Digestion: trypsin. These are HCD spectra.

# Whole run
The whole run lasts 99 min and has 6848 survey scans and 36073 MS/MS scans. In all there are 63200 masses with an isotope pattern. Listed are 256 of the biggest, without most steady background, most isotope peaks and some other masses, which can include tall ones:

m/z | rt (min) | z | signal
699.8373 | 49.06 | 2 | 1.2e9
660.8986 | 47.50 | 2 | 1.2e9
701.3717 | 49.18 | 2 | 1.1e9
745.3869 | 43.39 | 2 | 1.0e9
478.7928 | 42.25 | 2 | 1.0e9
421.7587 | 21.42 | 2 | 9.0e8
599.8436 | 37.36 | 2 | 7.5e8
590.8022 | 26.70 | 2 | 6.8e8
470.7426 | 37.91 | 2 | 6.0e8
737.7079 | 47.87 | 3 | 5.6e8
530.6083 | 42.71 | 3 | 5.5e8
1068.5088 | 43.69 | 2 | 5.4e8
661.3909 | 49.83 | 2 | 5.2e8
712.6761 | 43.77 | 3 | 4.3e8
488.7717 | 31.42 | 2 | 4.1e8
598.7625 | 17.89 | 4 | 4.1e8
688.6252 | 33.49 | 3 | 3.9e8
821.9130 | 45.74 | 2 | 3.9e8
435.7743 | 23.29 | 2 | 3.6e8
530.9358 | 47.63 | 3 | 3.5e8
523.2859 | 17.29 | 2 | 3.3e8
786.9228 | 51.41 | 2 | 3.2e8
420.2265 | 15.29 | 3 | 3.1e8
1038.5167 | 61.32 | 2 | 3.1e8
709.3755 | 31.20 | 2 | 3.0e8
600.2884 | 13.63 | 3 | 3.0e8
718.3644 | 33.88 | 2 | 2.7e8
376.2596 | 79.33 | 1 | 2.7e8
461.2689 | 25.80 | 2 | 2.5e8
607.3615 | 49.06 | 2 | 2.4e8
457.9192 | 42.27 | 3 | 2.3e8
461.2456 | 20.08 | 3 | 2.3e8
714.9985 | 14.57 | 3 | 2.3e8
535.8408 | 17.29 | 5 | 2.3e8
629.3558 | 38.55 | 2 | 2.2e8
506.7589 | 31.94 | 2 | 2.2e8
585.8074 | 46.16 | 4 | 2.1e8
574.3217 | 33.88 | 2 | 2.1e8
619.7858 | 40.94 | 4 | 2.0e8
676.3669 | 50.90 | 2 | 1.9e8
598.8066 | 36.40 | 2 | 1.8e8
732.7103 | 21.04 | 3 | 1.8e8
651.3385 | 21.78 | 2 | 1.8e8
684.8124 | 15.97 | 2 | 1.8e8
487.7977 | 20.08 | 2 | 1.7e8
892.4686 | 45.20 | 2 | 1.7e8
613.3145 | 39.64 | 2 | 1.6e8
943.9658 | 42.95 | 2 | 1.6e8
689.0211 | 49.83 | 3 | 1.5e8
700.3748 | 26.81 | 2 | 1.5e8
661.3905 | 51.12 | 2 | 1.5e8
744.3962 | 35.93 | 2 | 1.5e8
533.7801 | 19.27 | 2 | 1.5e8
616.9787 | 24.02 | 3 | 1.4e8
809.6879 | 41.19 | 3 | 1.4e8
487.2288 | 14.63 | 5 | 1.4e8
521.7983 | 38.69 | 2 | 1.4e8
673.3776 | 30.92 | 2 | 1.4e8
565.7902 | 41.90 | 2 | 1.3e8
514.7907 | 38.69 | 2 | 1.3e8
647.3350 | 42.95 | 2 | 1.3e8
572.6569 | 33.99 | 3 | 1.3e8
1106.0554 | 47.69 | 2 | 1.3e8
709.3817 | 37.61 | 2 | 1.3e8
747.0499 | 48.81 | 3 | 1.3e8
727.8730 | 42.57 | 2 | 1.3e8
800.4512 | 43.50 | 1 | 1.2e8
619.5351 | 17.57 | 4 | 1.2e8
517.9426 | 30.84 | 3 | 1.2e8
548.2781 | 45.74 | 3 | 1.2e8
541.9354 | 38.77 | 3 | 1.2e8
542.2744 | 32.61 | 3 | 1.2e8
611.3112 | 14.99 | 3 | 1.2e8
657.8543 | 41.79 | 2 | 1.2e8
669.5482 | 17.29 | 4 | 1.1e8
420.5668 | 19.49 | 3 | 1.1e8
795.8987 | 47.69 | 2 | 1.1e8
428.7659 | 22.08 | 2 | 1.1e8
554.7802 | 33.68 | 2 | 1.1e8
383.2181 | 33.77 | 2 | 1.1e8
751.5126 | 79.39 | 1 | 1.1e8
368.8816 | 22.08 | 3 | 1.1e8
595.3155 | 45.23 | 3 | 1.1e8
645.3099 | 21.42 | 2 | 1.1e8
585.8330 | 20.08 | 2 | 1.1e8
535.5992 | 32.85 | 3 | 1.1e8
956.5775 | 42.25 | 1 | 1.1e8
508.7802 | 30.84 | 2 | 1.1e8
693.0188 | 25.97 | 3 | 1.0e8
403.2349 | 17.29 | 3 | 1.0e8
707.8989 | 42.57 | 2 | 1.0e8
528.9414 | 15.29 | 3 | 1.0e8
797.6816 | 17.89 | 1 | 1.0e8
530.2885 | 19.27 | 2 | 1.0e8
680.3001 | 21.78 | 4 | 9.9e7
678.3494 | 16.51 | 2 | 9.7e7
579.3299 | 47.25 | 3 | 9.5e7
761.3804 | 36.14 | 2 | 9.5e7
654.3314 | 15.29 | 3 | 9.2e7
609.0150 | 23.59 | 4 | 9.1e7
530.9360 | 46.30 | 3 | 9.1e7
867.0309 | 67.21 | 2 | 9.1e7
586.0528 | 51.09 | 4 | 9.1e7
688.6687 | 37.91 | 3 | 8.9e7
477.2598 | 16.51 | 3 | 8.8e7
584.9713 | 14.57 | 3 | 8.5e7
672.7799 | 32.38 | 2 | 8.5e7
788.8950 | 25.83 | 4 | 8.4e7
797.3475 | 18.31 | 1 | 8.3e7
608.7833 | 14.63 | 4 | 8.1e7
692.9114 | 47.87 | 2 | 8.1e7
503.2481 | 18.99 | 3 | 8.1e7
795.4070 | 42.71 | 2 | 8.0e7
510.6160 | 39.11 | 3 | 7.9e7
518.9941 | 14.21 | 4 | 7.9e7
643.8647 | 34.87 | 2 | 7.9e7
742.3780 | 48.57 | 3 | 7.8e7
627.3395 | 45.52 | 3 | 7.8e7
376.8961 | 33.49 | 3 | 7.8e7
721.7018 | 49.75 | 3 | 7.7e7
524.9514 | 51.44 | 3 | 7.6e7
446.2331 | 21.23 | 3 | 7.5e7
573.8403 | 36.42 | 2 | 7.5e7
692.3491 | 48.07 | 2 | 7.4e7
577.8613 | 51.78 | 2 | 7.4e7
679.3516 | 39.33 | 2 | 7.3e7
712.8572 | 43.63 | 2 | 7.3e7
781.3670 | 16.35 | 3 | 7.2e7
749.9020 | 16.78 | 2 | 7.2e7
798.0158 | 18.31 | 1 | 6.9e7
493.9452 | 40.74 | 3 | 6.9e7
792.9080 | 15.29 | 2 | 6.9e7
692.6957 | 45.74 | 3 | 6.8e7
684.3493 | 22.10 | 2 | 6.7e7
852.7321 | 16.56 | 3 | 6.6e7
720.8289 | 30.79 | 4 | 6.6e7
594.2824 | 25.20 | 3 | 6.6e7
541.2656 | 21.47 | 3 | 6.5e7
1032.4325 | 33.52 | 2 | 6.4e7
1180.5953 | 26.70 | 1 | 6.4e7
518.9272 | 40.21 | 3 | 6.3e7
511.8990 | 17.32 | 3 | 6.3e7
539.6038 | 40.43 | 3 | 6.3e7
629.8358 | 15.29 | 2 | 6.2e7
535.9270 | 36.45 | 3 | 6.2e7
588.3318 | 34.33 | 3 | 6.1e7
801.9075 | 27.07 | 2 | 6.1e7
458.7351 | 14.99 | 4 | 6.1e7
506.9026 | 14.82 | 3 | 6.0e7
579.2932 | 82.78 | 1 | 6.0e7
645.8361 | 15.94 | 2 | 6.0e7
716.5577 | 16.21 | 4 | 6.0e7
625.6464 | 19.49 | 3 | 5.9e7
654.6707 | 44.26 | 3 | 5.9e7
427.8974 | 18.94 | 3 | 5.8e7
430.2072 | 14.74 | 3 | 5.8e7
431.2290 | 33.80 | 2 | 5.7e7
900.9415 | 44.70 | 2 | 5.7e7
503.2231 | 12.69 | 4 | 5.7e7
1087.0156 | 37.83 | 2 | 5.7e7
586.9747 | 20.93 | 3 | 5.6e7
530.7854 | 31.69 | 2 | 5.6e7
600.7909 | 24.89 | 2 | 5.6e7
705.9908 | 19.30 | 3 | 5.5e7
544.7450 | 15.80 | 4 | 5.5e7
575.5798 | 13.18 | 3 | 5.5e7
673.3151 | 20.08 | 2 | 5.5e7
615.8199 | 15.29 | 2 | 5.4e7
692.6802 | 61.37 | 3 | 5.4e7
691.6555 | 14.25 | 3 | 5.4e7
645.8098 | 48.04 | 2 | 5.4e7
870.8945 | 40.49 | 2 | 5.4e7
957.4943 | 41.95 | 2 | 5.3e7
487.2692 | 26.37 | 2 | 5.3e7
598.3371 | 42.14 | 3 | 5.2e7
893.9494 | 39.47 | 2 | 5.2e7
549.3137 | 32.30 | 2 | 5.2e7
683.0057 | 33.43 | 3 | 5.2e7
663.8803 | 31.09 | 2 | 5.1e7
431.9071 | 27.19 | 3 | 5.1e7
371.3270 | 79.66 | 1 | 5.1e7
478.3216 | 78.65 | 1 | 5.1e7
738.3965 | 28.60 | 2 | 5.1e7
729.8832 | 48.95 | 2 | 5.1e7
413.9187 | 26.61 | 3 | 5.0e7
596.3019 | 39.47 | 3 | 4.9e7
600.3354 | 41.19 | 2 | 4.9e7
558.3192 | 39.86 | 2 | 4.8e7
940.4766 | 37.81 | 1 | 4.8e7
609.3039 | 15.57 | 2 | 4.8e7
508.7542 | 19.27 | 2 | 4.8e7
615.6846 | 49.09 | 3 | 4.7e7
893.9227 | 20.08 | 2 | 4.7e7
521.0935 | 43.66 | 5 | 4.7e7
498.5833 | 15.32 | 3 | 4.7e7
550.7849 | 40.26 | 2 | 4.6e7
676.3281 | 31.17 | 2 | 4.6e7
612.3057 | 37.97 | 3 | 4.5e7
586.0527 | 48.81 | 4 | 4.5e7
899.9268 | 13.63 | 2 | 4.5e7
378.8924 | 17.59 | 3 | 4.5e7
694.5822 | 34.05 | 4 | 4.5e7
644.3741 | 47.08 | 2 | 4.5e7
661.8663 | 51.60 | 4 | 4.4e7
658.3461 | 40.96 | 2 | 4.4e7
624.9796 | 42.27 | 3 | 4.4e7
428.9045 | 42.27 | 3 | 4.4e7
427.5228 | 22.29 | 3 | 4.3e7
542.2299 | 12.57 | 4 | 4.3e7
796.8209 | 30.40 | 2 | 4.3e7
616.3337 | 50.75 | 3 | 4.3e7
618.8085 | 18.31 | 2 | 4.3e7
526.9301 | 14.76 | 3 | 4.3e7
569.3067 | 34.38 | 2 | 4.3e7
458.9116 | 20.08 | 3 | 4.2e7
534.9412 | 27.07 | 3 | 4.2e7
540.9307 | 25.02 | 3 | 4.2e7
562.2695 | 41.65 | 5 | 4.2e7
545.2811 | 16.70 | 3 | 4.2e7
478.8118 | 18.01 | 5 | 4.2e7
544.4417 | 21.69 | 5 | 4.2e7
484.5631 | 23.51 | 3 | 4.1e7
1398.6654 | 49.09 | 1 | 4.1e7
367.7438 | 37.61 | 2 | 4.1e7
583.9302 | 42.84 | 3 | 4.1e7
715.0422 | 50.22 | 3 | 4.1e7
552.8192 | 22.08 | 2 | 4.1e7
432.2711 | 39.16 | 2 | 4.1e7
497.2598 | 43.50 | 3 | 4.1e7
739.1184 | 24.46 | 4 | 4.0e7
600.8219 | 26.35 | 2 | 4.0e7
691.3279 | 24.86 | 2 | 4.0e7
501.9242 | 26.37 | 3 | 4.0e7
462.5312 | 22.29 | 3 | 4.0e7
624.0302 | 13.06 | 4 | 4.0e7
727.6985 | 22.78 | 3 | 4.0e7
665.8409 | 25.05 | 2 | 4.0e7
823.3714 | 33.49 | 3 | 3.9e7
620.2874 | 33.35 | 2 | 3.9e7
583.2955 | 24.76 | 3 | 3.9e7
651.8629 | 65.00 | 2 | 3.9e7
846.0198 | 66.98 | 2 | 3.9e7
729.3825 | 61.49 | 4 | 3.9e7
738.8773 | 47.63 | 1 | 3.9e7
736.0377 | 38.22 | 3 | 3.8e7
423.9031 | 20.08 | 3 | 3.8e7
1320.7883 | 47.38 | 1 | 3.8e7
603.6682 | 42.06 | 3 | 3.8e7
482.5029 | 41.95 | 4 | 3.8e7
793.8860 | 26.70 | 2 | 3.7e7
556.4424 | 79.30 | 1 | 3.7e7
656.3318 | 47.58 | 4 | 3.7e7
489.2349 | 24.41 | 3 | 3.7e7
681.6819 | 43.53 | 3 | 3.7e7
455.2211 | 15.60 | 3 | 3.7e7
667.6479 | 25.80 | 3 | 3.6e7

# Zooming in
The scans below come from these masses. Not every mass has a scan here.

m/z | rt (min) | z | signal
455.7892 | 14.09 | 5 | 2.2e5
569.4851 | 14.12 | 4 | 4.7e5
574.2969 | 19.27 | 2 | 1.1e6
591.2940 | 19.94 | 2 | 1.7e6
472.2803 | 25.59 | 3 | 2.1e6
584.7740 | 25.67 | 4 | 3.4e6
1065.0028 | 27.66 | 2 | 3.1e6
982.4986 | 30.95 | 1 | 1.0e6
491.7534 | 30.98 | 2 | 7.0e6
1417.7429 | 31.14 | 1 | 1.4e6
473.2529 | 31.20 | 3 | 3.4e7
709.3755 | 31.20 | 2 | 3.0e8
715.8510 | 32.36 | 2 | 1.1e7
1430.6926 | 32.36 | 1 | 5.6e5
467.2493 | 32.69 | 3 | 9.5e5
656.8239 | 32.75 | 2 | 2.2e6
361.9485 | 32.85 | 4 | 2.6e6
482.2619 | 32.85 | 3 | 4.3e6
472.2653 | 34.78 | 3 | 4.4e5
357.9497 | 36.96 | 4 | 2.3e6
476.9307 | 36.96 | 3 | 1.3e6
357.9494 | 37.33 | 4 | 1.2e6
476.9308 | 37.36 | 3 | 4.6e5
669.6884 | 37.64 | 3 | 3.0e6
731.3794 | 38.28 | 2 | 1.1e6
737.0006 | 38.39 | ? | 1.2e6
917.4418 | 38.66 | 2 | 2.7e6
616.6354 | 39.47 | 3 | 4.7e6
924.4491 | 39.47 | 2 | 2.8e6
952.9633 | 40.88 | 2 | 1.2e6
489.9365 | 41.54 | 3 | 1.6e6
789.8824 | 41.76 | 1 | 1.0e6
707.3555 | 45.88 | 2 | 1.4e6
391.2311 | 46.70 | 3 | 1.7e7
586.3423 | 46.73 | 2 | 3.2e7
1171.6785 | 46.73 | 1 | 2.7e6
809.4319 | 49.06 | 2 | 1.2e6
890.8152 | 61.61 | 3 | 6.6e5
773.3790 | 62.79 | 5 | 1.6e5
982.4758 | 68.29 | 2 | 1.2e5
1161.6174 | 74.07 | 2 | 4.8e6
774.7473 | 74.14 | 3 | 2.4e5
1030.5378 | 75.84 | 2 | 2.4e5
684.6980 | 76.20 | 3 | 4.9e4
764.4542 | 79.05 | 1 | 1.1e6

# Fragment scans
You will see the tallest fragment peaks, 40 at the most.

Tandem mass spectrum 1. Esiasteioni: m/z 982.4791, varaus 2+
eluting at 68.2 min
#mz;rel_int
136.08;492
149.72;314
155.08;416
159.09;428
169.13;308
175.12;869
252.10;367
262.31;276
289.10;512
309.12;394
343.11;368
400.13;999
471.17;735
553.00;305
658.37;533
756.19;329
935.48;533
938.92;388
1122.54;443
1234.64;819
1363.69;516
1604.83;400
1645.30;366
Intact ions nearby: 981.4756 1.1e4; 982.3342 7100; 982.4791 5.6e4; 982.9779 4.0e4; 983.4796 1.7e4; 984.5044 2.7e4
Rank 1: QAC(cam)GALELWNYPSWLR (90%)
Matched peaks: 400.13 (b4-17), 175.12 (y1), 1234.64 (y9), 471.17 (b5-17), 658.37 (y5), 935.48 (y7), 1363.69 (y10), 136.08 (immonium Y), 159.09 (immonium W), 1604.83 (y13), 343.11 (b3-17)

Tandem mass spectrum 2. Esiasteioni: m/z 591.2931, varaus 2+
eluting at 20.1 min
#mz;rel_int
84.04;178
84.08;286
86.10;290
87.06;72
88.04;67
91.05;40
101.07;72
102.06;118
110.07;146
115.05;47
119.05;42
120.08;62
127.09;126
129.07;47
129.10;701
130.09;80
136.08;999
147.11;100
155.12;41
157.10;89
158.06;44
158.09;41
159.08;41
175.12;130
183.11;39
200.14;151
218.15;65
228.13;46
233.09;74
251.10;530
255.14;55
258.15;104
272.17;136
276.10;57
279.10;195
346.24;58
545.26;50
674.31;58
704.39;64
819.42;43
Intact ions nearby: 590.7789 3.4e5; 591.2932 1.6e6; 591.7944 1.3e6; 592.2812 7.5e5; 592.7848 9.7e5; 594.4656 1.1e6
Rank 1: unidentified

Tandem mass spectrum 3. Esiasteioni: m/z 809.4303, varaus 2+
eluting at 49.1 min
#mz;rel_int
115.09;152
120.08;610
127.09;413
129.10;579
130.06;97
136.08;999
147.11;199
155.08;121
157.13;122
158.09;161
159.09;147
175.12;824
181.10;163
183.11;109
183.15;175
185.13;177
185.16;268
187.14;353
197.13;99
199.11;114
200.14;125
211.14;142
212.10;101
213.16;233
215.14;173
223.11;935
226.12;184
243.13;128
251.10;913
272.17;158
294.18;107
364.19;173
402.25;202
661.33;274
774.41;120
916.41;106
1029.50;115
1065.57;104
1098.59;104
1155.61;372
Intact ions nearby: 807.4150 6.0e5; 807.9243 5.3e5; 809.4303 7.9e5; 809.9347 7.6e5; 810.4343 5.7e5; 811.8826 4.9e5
Rank 1: SYLVGGGPLIGSDNLR (99%)
Matched peaks: 136.08 (immonium Y), 223.11 (a2), 251.10 (b2), 175.12 (y1), 127.09 (internal-GP-28), 1155.61 (y12), 661.33 (y6), 185.16 (internal-LV-28), 213.16 (internal-LV), 402.25 (y3), 183.15 (internal-PL-28), 364.19 (b3), 158.09 (y1-17), 211.14 (internal-PL), 155.08 (internal-GP), 774.41 (y7), 1098.59 (y11), 212.10 (internal-GGP)

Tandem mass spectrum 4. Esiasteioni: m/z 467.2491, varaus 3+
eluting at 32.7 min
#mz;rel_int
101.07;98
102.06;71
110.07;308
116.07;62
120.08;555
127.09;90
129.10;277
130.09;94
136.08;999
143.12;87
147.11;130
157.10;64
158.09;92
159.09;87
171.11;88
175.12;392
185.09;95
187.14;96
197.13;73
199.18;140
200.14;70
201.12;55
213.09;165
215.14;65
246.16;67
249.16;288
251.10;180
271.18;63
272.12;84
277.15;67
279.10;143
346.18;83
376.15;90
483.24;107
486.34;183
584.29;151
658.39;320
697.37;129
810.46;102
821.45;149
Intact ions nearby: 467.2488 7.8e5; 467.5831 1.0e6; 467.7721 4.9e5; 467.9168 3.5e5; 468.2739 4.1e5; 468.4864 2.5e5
Rank 1: TPDYLLLTHNGR (99%)
Matched peaks: 136.08 (immonium Y), 175.12 (y1), 110.07 (immonium H), 584.29 (y5), 697.37 (y6), 483.24 (y4), 810.46 (y7), 158.09 (y1-17), 376.15 (internal-PDY), 171.11 (a2), 346.18 (y3)

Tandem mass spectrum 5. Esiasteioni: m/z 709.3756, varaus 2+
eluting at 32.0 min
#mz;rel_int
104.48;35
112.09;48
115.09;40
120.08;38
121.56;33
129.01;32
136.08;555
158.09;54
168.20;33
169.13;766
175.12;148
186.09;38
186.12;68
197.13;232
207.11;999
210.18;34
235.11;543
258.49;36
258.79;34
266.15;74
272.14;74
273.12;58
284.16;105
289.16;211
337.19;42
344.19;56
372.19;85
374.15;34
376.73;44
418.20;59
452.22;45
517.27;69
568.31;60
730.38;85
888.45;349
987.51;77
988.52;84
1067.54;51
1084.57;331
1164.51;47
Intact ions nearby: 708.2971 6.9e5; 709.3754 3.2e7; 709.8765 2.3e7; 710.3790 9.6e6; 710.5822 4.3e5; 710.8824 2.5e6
Rank 1: AYVPVSANVVENR (99%)
Matched peaks: 207.11 (a2), 169.13 (internal-VP-28), 136.08 (immonium Y), 235.11 (b2), 888.45 (y8), 1084.57 (y10), 197.13 (internal-VP), 289.16 (y2), 175.12 (y1), 284.16 (internal-PVS), 372.19 (internal-VSAN), 730.38 (y6), 988.52 (y9 iso1), 987.51 (y9), 266.15 (internal-PVS-18), 272.14 (y2-17), 517.27 (y4), 568.31 (internal-PVSANV), 418.20 (y3), 273.12 (internal-SAN), 158.09 (y1-17), 1067.54 (y10-17), 112.09 (immonium R-17), 186.09 (internal-AN)

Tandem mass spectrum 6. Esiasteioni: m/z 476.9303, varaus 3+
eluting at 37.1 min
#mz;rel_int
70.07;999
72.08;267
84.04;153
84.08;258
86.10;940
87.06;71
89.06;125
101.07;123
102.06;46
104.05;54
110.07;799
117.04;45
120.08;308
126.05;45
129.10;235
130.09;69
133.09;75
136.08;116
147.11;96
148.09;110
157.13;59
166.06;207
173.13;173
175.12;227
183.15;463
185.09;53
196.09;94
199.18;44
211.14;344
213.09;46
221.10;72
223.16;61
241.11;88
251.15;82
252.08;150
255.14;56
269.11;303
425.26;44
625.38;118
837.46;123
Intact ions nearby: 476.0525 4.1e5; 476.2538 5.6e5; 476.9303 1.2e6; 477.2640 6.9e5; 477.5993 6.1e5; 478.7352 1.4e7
Rank 1: MHPLLPDSLHLR (90%)
Matched peaks: 70.07 (immonium P), 86.10 (immonium L/I), 110.07 (immonium H), 183.15 (internal-PL-28), 211.14 (internal-PL), 269.11 (b2), 175.12 (y1), 837.46 (y7), 625.38 (y5), 241.11 (a2), 251.15 (internal-LH), 223.16 (internal-LH-28), 104.05 (immonium M), 185.09 (internal-PD-28), 213.09 (internal-PD), 425.26 (y3)

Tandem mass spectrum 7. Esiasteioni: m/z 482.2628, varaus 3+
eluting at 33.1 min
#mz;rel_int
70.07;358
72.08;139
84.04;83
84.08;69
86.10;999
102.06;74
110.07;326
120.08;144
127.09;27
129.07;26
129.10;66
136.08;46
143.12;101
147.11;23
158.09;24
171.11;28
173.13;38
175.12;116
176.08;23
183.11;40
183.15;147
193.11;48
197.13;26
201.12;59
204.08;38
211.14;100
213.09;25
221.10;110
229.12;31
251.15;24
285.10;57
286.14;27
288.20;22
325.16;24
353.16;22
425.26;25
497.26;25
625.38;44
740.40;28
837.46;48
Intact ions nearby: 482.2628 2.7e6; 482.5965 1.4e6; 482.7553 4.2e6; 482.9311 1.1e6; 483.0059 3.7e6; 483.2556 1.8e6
Relative to scan 6, this peptide measures about 16.00 Da heavier. The peaks in common include that scan's y1, y3, y5 and y7. Shifted by that mass: scan 6's b2 to 285.10.
Rank 1: M(ox)HPLLPDSLHLR (99%)
Matched peaks: 86.10 (immonium L/I), 70.07 (immonium P), 110.07 (immonium H), 183.15 (internal-PL-28), 175.12 (y1), 221.10 (b2-64), 211.14 (internal-PL), 201.12 (internal-SL), 285.10 (b2), 837.46 (y7), 625.38 (y5), 183.11 (internal-SL-18), 173.13 (internal-SL-28), 740.40 (y6), 213.09 (internal-PD), 425.26 (y3), 158.09 (y1-17), 251.15 (internal-LH), 288.20 (y2)

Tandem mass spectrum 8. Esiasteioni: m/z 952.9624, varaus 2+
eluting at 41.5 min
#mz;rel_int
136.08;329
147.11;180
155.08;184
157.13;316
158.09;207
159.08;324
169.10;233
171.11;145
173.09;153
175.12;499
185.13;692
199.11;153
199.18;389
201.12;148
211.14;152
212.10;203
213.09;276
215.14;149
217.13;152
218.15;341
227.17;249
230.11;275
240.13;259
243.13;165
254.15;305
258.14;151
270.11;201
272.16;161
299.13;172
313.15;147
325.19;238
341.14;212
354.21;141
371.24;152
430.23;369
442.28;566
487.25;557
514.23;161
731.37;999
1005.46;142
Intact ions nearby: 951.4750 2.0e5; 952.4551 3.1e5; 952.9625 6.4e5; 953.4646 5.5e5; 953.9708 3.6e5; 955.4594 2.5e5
Rank 1: ILEAQSAADADFDDAPVR isolated at M+1 (35%) / LAVSASAAETSADPFGPDAK (30%)
Different peptides fit this precursor.
Matched peaks (best match): 442.28 (y4), 175.12 (y1), 199.18 (a2), 230.11 (internal-SAA), 227.17 (b2), 158.09 (y1-17), 212.10 (internal-SAA-18), 371.24 (y3), 1005.46 (y9), 354.21 (y3-17)

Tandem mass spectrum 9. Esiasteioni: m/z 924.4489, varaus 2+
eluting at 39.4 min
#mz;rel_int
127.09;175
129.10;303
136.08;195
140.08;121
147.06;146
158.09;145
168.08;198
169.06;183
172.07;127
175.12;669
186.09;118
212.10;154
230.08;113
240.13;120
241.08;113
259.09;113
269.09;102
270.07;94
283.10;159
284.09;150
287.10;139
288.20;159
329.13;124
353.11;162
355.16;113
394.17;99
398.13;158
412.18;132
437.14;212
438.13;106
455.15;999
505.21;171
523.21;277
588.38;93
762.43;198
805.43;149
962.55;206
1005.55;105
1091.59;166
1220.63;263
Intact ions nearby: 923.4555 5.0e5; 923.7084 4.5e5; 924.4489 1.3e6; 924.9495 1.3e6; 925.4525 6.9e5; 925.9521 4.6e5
Rank 1: QGDNGLEETVC(cam)TAK(cam)LR (35%)
Matched peaks: 455.15 (b5-17), 175.12 (y1), 168.08 (b2-18), 169.06 (b2-17), 283.10 (b3-18), 288.20 (y2), 398.13 (b4-17), 284.09 (b3-17), 805.43 (y6), 158.09 (a2), 287.10 (internal-GDN), 172.07 (internal-NG), 186.09 (b2), 259.09 (internal-EE), 230.08 (internal-DN), 241.08 (internal-EE-18), 1005.55 (y8)

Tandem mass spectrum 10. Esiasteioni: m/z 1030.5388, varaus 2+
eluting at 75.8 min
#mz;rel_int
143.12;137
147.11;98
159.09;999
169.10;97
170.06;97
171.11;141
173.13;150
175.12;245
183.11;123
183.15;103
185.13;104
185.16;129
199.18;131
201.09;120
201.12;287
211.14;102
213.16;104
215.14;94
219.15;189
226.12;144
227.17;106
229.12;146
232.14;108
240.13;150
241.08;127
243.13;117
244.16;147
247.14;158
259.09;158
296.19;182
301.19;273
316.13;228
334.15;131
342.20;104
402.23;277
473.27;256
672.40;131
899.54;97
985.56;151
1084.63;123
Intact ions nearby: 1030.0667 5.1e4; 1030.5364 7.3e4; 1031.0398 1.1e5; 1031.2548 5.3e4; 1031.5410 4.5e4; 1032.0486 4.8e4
Rank 1: no confident match

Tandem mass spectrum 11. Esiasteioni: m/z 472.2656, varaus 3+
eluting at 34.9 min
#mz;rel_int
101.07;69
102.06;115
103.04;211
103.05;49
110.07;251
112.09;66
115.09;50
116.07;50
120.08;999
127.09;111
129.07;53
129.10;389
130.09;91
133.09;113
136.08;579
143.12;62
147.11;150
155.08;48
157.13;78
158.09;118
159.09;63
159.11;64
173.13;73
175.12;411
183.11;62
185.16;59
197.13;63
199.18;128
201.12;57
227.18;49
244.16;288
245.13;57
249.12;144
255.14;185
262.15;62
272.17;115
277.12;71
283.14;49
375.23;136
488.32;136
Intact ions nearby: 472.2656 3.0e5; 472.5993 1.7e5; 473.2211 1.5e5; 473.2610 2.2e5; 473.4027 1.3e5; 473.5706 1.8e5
Rank 1: VAHNLQTYLLSR (90%)
Matched peaks: 136.08 (immonium Y), 175.12 (y1), 110.07 (immonium H), 375.23 (y3), 488.32 (y4), 158.09 (y1-17), 101.07 (immonium Q), 112.09 (immonium R-17), 262.15 (y2), 143.12 (a2), 245.13 (y2-17)

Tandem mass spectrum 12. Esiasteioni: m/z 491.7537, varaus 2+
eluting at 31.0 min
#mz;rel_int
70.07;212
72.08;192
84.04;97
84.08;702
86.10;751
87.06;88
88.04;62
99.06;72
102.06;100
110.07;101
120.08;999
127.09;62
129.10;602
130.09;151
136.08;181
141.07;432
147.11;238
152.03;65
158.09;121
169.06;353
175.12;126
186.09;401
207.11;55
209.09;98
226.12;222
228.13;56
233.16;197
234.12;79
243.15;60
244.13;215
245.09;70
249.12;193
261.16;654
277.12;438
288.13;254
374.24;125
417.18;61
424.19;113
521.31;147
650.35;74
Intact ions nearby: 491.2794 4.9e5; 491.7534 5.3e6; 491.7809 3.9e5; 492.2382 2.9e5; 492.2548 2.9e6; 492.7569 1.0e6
Rank 1: ANFEFINK (99%)
Matched peaks: 120.08 (immonium F), 86.10 (immonium L/I), 84.08 (immonium K-17), 261.16 (y2), 129.10 (y1-18), 277.12 (internal-FE), 186.09 (b2), 169.06 (b2-17), 147.11 (y1), 244.13 (y2-17), 249.12 (internal-FE-28), 130.09 (y1-17), 521.31 (y4), 374.24 (y3), 158.09 (a2), 424.19 (internal-FEF), 102.06 (immonium E), 84.04 (immonium E-18), 87.06 (immonium N), 650.35 (y5), 243.15 (y2-18), 228.13 (internal-IN)

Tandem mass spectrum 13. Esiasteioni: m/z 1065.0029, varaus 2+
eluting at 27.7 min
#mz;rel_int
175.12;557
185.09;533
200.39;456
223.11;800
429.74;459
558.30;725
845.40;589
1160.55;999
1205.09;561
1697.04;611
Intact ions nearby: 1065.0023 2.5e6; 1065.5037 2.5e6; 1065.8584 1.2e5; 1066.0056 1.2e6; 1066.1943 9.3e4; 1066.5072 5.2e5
Rank 1: SYTTTTTNVVSEGTESPAQR (60%)
Matched peaks: 1160.55 (y11), 223.11 (a2), 558.30 (y5), 845.40 (y8), 175.12 (y1), 185.09 (internal-SP)

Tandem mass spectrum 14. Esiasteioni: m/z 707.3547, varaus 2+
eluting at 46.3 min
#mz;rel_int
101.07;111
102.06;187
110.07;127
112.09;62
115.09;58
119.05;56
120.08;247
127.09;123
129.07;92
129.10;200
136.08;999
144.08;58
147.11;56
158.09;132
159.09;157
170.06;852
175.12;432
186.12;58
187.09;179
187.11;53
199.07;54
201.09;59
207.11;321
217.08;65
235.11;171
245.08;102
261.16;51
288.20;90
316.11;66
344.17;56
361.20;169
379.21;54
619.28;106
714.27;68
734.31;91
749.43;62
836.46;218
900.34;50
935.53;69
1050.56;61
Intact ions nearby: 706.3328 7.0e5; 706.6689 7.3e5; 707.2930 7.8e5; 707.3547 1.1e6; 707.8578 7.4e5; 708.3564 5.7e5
Rank 1: YAEDVSSGIIFGR (99%)
Matched peaks: 136.08 (immonium Y), 175.12 (y1), 207.11 (a2), 120.08 (immonium F), 836.46 (y8), 102.06 (immonium E), 235.11 (b2), 361.20 (y3-18), 158.09 (y1-17), 245.08 (internal-ED), 935.53 (y9), 316.11 (internal-AED), 217.08 (internal-ED-28), 112.09 (immonium R-17), 749.43 (y7), 1050.56 (y10), 201.09 (internal-AE), 379.21 (y3), 187.11 (internal-VS), 261.16 (internal-IF)

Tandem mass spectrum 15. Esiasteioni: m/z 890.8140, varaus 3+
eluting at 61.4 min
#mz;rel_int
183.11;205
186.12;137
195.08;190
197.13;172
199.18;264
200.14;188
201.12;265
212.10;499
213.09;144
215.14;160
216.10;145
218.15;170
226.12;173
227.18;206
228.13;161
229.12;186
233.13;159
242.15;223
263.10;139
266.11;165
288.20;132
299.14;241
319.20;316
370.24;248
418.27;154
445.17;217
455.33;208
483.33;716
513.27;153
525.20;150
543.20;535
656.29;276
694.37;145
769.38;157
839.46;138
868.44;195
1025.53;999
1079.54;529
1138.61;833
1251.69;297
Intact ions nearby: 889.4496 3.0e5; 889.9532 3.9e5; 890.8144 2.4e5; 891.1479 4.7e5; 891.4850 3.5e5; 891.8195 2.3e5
Rank 1: KGAILPGSDADIIILNPNSSFEVTAK (99%)
Matched peaks: 1025.53 (b11), 1138.61 (b12), 483.33 (b5), 543.20 (internal-PGSDAD), 1079.54 (y10), 212.10 (internal-NP), 319.20 (y3), 1251.69 (b13), 201.12 (y2-17), 199.18 (internal-IL-28), 370.24 (b4), 299.14 (internal-PNS), 242.15 (internal-GAI), 455.33 (a5), 227.18 (internal-IL), 868.44 (y8), 200.14 (y2-18), 229.12 (internal-DI), 218.15 (y2), 228.13 (internal-LN), 418.27 (y4), 513.27 (b11(2+)), 694.37 (y6), 839.46 (b9), 186.12 (b2)

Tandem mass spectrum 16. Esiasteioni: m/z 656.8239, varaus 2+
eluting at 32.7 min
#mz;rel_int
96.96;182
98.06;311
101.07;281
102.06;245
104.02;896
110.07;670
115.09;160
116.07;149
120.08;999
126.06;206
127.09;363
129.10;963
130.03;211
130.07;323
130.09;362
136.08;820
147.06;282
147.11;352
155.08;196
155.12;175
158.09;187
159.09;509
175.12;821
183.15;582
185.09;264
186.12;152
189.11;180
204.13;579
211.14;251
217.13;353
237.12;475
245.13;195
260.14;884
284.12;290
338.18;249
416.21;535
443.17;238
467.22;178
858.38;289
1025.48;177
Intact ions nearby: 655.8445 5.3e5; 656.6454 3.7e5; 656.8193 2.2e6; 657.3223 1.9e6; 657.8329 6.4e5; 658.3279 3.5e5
Rank 1: LPPFPSEEPDGK (90%)
Matched peaks: 120.08 (immonium F), 129.10 (y1-18), 183.15 (a2), 204.13 (y2), 416.21 (y4), 130.09 (y1-17), 147.11 (y1), 858.38 (y8), 211.14 (b2), 102.06 (immonium E), 443.17 (internal-PSEE), 186.12 (y2-18)

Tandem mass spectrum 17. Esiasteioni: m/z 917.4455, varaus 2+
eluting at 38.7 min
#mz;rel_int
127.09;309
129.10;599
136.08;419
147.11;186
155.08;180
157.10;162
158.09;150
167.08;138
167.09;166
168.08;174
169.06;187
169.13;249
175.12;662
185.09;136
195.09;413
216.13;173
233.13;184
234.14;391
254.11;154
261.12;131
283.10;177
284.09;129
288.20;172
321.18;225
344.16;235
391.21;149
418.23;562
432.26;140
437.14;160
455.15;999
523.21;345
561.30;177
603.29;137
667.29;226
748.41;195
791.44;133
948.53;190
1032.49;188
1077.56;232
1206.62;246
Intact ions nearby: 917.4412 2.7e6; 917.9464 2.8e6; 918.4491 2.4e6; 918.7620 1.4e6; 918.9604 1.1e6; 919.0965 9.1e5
Rank 1: no confident match

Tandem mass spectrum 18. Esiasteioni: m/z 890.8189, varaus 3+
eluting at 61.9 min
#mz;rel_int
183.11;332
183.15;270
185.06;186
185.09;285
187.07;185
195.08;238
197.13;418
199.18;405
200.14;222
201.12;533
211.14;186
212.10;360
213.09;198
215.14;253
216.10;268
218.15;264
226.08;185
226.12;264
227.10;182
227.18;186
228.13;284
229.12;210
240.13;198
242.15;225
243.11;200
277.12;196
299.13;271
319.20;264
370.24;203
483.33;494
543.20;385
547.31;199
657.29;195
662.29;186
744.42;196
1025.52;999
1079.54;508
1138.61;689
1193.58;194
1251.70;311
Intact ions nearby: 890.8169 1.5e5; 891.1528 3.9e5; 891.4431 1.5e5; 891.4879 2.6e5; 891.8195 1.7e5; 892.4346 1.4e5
Same precursor as scan 15. The peaks in common include scan 15's b4, b5, b11, b12, b13, y2, y3 and y10.
Rank 1: KGAILPGSDADIIILNPNSSFEVTAK (90%)
Matched peaks: 1025.52 (b11), 1138.61 (b12), 201.12 (y2-17), 1079.54 (y10), 483.33 (b5), 199.18 (internal-IL-28), 212.10 (internal-NP), 1251.70 (b13), 228.13 (internal-LN), 299.13 (internal-PNS), 183.15 (internal-LP-28), 218.15 (y2), 319.20 (y3), 242.15 (internal-GAI), 200.14 (y2-18), 229.12 (internal-DI), 370.24 (b4), 547.31 (y5), 240.13 (b3-17), 277.12 (internal-FE), 1193.58 (y11), 227.18 (internal-IL), 211.14 (internal-LP), 187.07 (internal-DA)

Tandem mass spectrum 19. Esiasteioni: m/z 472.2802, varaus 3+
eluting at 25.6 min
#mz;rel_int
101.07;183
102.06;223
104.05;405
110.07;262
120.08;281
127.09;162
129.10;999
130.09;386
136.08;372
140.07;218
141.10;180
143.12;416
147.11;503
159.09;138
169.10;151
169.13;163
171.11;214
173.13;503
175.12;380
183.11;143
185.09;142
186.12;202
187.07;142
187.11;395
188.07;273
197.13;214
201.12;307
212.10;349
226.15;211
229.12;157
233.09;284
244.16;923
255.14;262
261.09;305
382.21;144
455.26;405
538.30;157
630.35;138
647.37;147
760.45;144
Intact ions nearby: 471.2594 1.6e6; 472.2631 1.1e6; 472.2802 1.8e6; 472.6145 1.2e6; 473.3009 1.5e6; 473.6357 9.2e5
Rank 1: QTVAVGVIK(cam)SVEK (30%) / QTVAVGVIKSVE(cam)K (5%)
Positional isomers that this scan does not fully resolve.
Matched peaks (best match): 129.10 (y1-18), 147.11 (y1), 130.09 (y1-17), 212.10 (b2-18), 102.06 (immonium E), 101.07 (a1), 538.30 (b6-18), 647.37 (y5), 382.21 (b4-18), 760.45 (y6), 630.35 (y5-17)

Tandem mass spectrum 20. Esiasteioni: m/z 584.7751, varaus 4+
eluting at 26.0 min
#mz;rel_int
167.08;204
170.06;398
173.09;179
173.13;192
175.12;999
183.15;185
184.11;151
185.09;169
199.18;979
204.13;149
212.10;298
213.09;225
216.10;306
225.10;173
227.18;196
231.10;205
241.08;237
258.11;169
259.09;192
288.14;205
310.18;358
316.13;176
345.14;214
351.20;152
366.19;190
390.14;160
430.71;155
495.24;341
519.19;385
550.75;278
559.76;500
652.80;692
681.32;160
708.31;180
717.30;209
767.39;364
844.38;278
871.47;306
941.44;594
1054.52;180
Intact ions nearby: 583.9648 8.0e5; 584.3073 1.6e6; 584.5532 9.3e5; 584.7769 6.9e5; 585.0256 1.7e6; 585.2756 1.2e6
Rank 1: unidentified

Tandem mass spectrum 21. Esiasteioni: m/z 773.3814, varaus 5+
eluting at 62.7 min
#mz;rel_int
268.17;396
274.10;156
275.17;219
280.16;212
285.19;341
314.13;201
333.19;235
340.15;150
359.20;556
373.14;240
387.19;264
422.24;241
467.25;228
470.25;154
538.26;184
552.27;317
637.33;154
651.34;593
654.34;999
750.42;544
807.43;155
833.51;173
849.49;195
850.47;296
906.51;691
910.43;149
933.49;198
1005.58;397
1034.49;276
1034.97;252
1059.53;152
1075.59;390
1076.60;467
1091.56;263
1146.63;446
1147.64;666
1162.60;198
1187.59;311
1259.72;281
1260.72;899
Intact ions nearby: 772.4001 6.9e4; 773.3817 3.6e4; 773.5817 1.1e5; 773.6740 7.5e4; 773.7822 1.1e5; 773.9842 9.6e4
Rank 1: no confident match

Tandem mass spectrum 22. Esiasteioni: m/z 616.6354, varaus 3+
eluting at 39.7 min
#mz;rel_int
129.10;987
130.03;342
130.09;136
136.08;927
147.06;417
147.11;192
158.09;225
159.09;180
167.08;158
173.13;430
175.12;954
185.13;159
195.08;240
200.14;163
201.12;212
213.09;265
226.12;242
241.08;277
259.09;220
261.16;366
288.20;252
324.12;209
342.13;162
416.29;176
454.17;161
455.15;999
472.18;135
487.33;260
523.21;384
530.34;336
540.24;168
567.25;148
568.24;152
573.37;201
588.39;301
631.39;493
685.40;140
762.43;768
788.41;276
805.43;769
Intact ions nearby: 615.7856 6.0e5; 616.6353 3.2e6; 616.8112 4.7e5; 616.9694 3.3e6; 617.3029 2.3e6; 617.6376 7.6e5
Rank 1: no reliable match

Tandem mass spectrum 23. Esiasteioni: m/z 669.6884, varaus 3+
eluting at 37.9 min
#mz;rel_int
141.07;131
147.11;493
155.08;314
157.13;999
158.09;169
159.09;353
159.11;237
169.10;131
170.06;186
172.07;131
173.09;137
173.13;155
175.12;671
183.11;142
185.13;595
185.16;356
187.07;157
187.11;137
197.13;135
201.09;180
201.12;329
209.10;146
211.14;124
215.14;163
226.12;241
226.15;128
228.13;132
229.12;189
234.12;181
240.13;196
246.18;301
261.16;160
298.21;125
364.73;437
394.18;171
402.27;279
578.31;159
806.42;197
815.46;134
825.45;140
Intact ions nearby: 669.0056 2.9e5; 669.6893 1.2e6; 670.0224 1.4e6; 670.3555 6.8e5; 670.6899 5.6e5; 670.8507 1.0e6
Rank 1: AINAAHVEAESVENGIGVVK (90%)
Matched peaks: 157.13 (a2), 185.13 (b2), 147.11 (y1), 246.18 (y2), 402.27 (y4), 806.42 (b8), 394.18 (internal-NAAH), 578.31 (b6), 173.13 (y3(2+)), 815.46 (y8), 228.13 (internal-GIG)

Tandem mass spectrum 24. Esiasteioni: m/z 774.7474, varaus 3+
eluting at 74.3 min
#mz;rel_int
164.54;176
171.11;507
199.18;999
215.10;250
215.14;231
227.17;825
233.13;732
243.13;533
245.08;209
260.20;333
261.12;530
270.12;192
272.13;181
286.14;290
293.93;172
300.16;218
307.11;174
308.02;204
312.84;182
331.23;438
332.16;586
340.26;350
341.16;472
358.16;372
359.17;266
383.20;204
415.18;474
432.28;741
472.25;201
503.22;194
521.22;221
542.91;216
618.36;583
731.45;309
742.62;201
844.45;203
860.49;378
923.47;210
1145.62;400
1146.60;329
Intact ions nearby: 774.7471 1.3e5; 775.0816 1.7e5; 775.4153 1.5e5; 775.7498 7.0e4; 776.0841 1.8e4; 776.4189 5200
Rank 1: LLIEDYPYAVDGLEIWTAIK (99%)
Matched peaks: 199.18 (a2), 227.17 (b2), 432.28 (y4), 332.16 (internal-PYA), 618.36 (y5), 415.18 (internal-DGLE), 341.16 (internal-WTA-18), 331.23 (y3), 1145.62 (y10), 860.49 (y7), 358.16 (internal-IED), 340.26 (b3), 260.20 (y2), 731.45 (y6), 286.14 (internal-AVD), 359.17 (internal-WTA), 521.22 (internal-IEDY), 300.16 (internal-GLE), 844.45 (b7), 472.25 (internal-IWTA), 272.13 (internal-VDG)

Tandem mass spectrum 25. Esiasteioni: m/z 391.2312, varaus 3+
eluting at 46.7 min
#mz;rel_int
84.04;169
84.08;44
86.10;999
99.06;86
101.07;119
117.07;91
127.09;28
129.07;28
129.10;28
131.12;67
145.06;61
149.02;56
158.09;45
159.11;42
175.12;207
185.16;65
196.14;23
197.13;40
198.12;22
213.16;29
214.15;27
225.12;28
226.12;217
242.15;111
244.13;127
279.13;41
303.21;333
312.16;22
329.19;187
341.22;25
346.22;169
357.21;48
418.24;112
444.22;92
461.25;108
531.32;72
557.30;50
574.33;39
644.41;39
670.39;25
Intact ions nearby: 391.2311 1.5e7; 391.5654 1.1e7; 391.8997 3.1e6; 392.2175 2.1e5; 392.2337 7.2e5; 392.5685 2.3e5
Rank 1: QLDKLGVDRK (90%)
Matched peaks: 86.10 (immonium L/I), 303.21 (y2), 84.04 (immonium Q-17), 244.13 (internal-DK), 101.07 (a1), 418.24 (y3), 242.15 (b2), 557.30 (y5-17), 357.21 (internal-LDK), 84.08 (immonium K-17), 574.33 (y5), 225.12 (b2-17), 129.10 (y1-18), 214.15 (a2), 670.39 (y6-17)

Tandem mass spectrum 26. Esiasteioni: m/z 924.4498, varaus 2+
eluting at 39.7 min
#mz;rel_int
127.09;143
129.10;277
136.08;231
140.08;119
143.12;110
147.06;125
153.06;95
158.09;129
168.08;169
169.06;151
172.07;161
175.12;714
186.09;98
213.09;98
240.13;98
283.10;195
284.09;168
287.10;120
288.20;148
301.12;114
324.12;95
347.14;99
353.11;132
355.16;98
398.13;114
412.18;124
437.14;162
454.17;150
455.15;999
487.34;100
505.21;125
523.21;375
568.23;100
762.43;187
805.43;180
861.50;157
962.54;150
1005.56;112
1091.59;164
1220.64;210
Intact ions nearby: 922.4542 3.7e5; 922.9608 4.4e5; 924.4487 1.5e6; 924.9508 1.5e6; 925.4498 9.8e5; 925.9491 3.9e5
Rank 1: QGDNGLEETVC(cam)TAK(cam)LR (30%)
Matched peaks: 455.15 (b5-17), 175.12 (y1), 283.10 (b3-18), 805.43 (y6), 168.08 (b2-18), 284.09 (b3-17), 172.07 (internal-NG), 169.06 (b2-17), 454.17 (b5-18), 288.20 (y2), 158.09 (a2), 287.10 (internal-GDN), 301.12 (b3), 398.13 (b4-17), 1005.56 (y8), 568.23 (b6-17), 186.09 (b2)

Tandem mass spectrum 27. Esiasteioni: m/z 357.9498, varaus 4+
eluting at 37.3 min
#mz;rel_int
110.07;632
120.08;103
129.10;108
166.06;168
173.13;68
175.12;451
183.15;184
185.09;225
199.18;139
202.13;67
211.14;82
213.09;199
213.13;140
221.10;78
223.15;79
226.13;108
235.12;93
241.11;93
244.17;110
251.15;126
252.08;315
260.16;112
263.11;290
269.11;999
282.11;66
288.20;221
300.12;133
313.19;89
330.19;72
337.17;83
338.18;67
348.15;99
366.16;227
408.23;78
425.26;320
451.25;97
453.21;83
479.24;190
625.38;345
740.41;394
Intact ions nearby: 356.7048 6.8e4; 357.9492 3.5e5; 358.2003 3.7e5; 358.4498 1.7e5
The same neutral mass as scan 6, in a different charge state and at about the same time. Shared peaks include that scan's b2, y1, y3 and y5.
Rank 1: MHPLLPDSLHLR (99%)
Matched peaks: 269.11 (b2), 110.07 (immonium H), 175.12 (y1), 740.41 (y6), 625.38 (y5), 425.26 (y3), 366.16 (b3), 185.09 (internal-PD-28), 288.20 (y2), 213.09 (internal-PD), 479.24 (b4), 183.15 (internal-PL-28), 213.13 (y3(2+)), 300.12 (internal-PDS), 251.15 (internal-LH), 348.15 (b3-18), 451.25 (a4), 235.12 (internal-HP), 241.11 (a2), 313.19 (y5(2+)), 453.21 (internal-DSLH), 211.14 (internal-PL), 223.15 (internal-LH-28), 408.23 (y3-17), 338.18 (internal-SLH), 282.11 (internal-PDS-18)

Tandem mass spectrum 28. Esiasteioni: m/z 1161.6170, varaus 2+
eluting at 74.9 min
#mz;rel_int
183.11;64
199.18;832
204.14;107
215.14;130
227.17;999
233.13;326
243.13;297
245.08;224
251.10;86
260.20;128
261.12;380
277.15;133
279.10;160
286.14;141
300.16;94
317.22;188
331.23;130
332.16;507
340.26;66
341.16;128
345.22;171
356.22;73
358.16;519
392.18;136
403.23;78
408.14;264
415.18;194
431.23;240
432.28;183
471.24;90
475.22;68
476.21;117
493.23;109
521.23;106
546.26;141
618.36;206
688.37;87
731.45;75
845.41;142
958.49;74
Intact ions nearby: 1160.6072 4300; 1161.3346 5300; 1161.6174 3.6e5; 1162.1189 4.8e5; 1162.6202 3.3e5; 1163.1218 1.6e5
Same neutral mass as scan 24, in a different charge state. Shared peaks include scan 24's b2, b3, y2, y3, y4, y5 and y6.
Rank 1: LLIEDYPYAVDGLEIWTAIK (90%)
Matched peaks: 227.17 (b2), 199.18 (a2), 358.16 (internal-IED), 332.16 (internal-PYA), 408.14 (internal-EDY), 431.23 (internal-PYAV), 618.36 (y5), 415.18 (internal-DGLE), 432.28 (y4), 286.14 (internal-AVD), 546.26 (internal-PYAVD), 331.23 (y3), 260.20 (y2), 521.23 (internal-IEDY), 300.16 (internal-GLE), 471.24 (internal-LIED), 731.45 (y6), 356.22 (internal-LIE), 340.26 (b3)

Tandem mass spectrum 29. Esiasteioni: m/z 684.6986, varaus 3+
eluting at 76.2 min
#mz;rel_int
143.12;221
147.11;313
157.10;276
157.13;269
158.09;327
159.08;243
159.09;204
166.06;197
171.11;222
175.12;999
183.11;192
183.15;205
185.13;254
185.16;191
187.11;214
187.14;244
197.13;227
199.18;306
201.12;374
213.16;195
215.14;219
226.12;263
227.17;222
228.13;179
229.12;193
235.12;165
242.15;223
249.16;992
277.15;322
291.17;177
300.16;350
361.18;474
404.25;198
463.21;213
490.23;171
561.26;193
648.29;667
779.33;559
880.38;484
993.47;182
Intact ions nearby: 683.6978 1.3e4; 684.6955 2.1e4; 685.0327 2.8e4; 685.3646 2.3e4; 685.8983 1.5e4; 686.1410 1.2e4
Rank 1: YLADILSVLALTMSAEGER (90%)
Matched peaks: 175.12 (y1), 249.16 (a2), 648.29 (y6), 779.33 (y7), 880.38 (y8), 361.18 (y3), 201.12 (internal-LS), 300.16 (internal-LAD), 158.09 (y1-17), 277.15 (b2), 199.18 (internal-IL-28), 157.13 (internal-LA-28), 185.13 (internal-LA), 187.14 (internal-LT-28), 159.08 (internal-SA), 197.13 (internal-LT-18), 227.17 (internal-IL), 215.14 (internal-LT), 187.11 (internal-SV), 463.21 (b4), 213.16 (internal-VL), 229.12 (internal-DI), 561.26 (y5), 183.11 (internal-LS-18), 185.16 (internal-VL-28), 993.47 (y9), 490.23 (y4)

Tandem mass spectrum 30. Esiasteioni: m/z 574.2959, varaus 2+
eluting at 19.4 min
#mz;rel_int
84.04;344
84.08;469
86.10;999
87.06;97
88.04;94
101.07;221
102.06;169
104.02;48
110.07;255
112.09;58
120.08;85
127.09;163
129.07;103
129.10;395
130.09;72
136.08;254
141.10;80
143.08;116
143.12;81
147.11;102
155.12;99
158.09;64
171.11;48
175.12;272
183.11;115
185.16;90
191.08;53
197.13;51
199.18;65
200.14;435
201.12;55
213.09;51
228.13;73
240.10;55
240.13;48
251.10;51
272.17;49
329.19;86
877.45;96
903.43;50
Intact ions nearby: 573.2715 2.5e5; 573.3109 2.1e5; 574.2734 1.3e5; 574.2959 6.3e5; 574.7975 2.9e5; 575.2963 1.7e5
Rank 1: NIQEYK(carb)GPR (30%)
Matched peaks: 86.10 (immonium L/I), 200.14 (a2), 84.04 (immonium E-18), 175.12 (y1), 136.08 (immonium Y), 101.07 (immonium Q), 102.06 (immonium E), 87.06 (a1), 329.19 (y3), 228.13 (b2), 158.09 (y1-17), 112.09 (immonium R-17), 903.43 (y7-17), 272.17 (y2)

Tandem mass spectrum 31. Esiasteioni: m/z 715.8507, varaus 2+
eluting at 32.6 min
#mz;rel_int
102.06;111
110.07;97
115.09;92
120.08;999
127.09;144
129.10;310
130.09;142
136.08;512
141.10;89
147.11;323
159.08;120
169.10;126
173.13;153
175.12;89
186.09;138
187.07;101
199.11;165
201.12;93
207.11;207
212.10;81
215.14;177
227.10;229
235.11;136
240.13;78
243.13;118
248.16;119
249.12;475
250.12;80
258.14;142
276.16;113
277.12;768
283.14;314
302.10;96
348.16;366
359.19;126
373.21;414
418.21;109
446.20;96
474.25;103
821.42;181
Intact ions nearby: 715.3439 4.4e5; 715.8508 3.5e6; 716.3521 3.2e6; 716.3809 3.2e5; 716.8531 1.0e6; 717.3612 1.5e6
Rank 1: FEAYVPANYQTK (90%)
Matched peaks: 120.08 (immonium F), 277.12 (b2), 136.08 (immonium Y), 249.12 (a2), 348.16 (b3), 147.11 (y1), 283.14 (internal-PAN), 129.10 (y1-18), 207.11 (internal-AY-28), 821.42 (y7), 130.09 (y1-17), 235.11 (internal-AY), 169.10 (internal-PA), 359.19 (y3-17), 248.16 (y2), 102.06 (immonium E), 446.20 (internal-PANY), 141.10 (internal-PA-28)

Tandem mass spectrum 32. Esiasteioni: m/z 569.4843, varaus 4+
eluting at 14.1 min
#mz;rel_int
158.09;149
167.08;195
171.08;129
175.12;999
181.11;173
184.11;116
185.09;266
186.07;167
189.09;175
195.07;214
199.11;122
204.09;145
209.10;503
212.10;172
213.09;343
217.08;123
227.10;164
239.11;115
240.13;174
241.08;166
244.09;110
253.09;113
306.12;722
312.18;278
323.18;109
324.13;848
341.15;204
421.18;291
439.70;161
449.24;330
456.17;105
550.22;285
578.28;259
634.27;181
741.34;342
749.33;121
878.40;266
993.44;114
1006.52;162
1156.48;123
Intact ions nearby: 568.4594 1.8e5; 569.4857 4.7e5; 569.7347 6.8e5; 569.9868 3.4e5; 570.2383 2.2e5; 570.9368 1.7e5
Rank 1: HADPENDPDQYDHYEHHR (99%)
Matched peaks: 175.12 (y1), 324.13 (b3), 306.12 (b3-18), 209.10 (b2), 213.09 (internal-DP), 741.34 (y5), 449.24 (y3), 421.18 (b4), 550.22 (b5), 312.18 (y2), 878.40 (y6), 185.09 (internal-DP-28), 578.28 (y4), 341.15 (internal-PEN), 634.27 (y9-17(2+)), 181.11 (a2), 227.10 (internal-PE), 439.70 (y6(2+)), 158.09 (y1-17), 1156.48 (y8), 199.11 (internal-PE-28), 993.44 (y7), 253.09 (internal-DH), 244.09 (internal-EN), 456.17 (internal-DPEN)

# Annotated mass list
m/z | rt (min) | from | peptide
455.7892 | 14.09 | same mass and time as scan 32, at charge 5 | HADPENDPDQYDHYEHHR
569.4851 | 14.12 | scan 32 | HADPENDPDQYDHYEHHR
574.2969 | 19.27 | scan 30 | NIQEYK(carb)GPR (only a guess)
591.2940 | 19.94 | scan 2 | no label
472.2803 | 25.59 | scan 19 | QTVAVGVIK(cam)SVEK (only a guess)
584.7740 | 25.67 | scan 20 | no label
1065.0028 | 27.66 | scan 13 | SYTTTTTNVVSEGTESPAQR (uncertain)
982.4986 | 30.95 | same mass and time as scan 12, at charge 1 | ANFEFINK
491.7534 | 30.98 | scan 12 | ANFEFINK
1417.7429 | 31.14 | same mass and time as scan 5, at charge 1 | AYVPVSANVVENR
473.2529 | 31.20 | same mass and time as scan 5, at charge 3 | AYVPVSANVVENR
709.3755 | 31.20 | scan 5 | AYVPVSANVVENR
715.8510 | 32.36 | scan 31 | FEAYVPANYQTK
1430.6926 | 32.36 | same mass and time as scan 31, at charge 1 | FEAYVPANYQTK
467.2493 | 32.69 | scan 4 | TPDYLLLTHNGR
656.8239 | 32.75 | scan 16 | LPPFPSEEPDGK
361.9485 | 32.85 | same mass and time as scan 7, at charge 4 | M(ox)HPLLPDSLHLR
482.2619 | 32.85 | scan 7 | M(ox)HPLLPDSLHLR
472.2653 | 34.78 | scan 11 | VAHNLQTYLLSR
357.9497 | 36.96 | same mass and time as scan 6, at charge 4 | MHPLLPDSLHLR
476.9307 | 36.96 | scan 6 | MHPLLPDSLHLR
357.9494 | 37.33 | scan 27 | MHPLLPDSLHLR
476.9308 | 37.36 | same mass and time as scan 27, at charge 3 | MHPLLPDSLHLR
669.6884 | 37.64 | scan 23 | AINAAHVEAESVENGIGVVK
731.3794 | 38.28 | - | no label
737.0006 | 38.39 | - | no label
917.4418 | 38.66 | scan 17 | no label
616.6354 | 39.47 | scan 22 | no label
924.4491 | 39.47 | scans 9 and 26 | QGDNGLEETVC(cam)TAK(cam)LR (only a guess)
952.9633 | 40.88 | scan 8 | ILEAQSAADADFDDAPVR isolated at M+1 (only a guess)
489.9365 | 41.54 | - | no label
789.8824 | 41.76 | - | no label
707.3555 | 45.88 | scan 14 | YAEDVSSGIIFGR
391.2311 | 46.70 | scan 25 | QLDKLGVDRK
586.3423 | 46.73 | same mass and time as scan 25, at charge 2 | QLDKLGVDRK
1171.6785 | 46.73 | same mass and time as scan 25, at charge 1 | QLDKLGVDRK
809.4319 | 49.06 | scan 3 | SYLVGGGPLIGSDNLR
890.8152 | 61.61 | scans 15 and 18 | KGAILPGSDADIIILNPNSSFEVTAK
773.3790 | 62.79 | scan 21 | no label
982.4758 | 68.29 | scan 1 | QAC(cam)GALELWNYPSWLR
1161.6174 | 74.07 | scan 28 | LLIEDYPYAVDGLEIWTAIK
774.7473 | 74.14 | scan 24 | LLIEDYPYAVDGLEIWTAIK
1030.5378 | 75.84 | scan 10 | no label
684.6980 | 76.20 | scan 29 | YLADILSVLALTMSAEGER
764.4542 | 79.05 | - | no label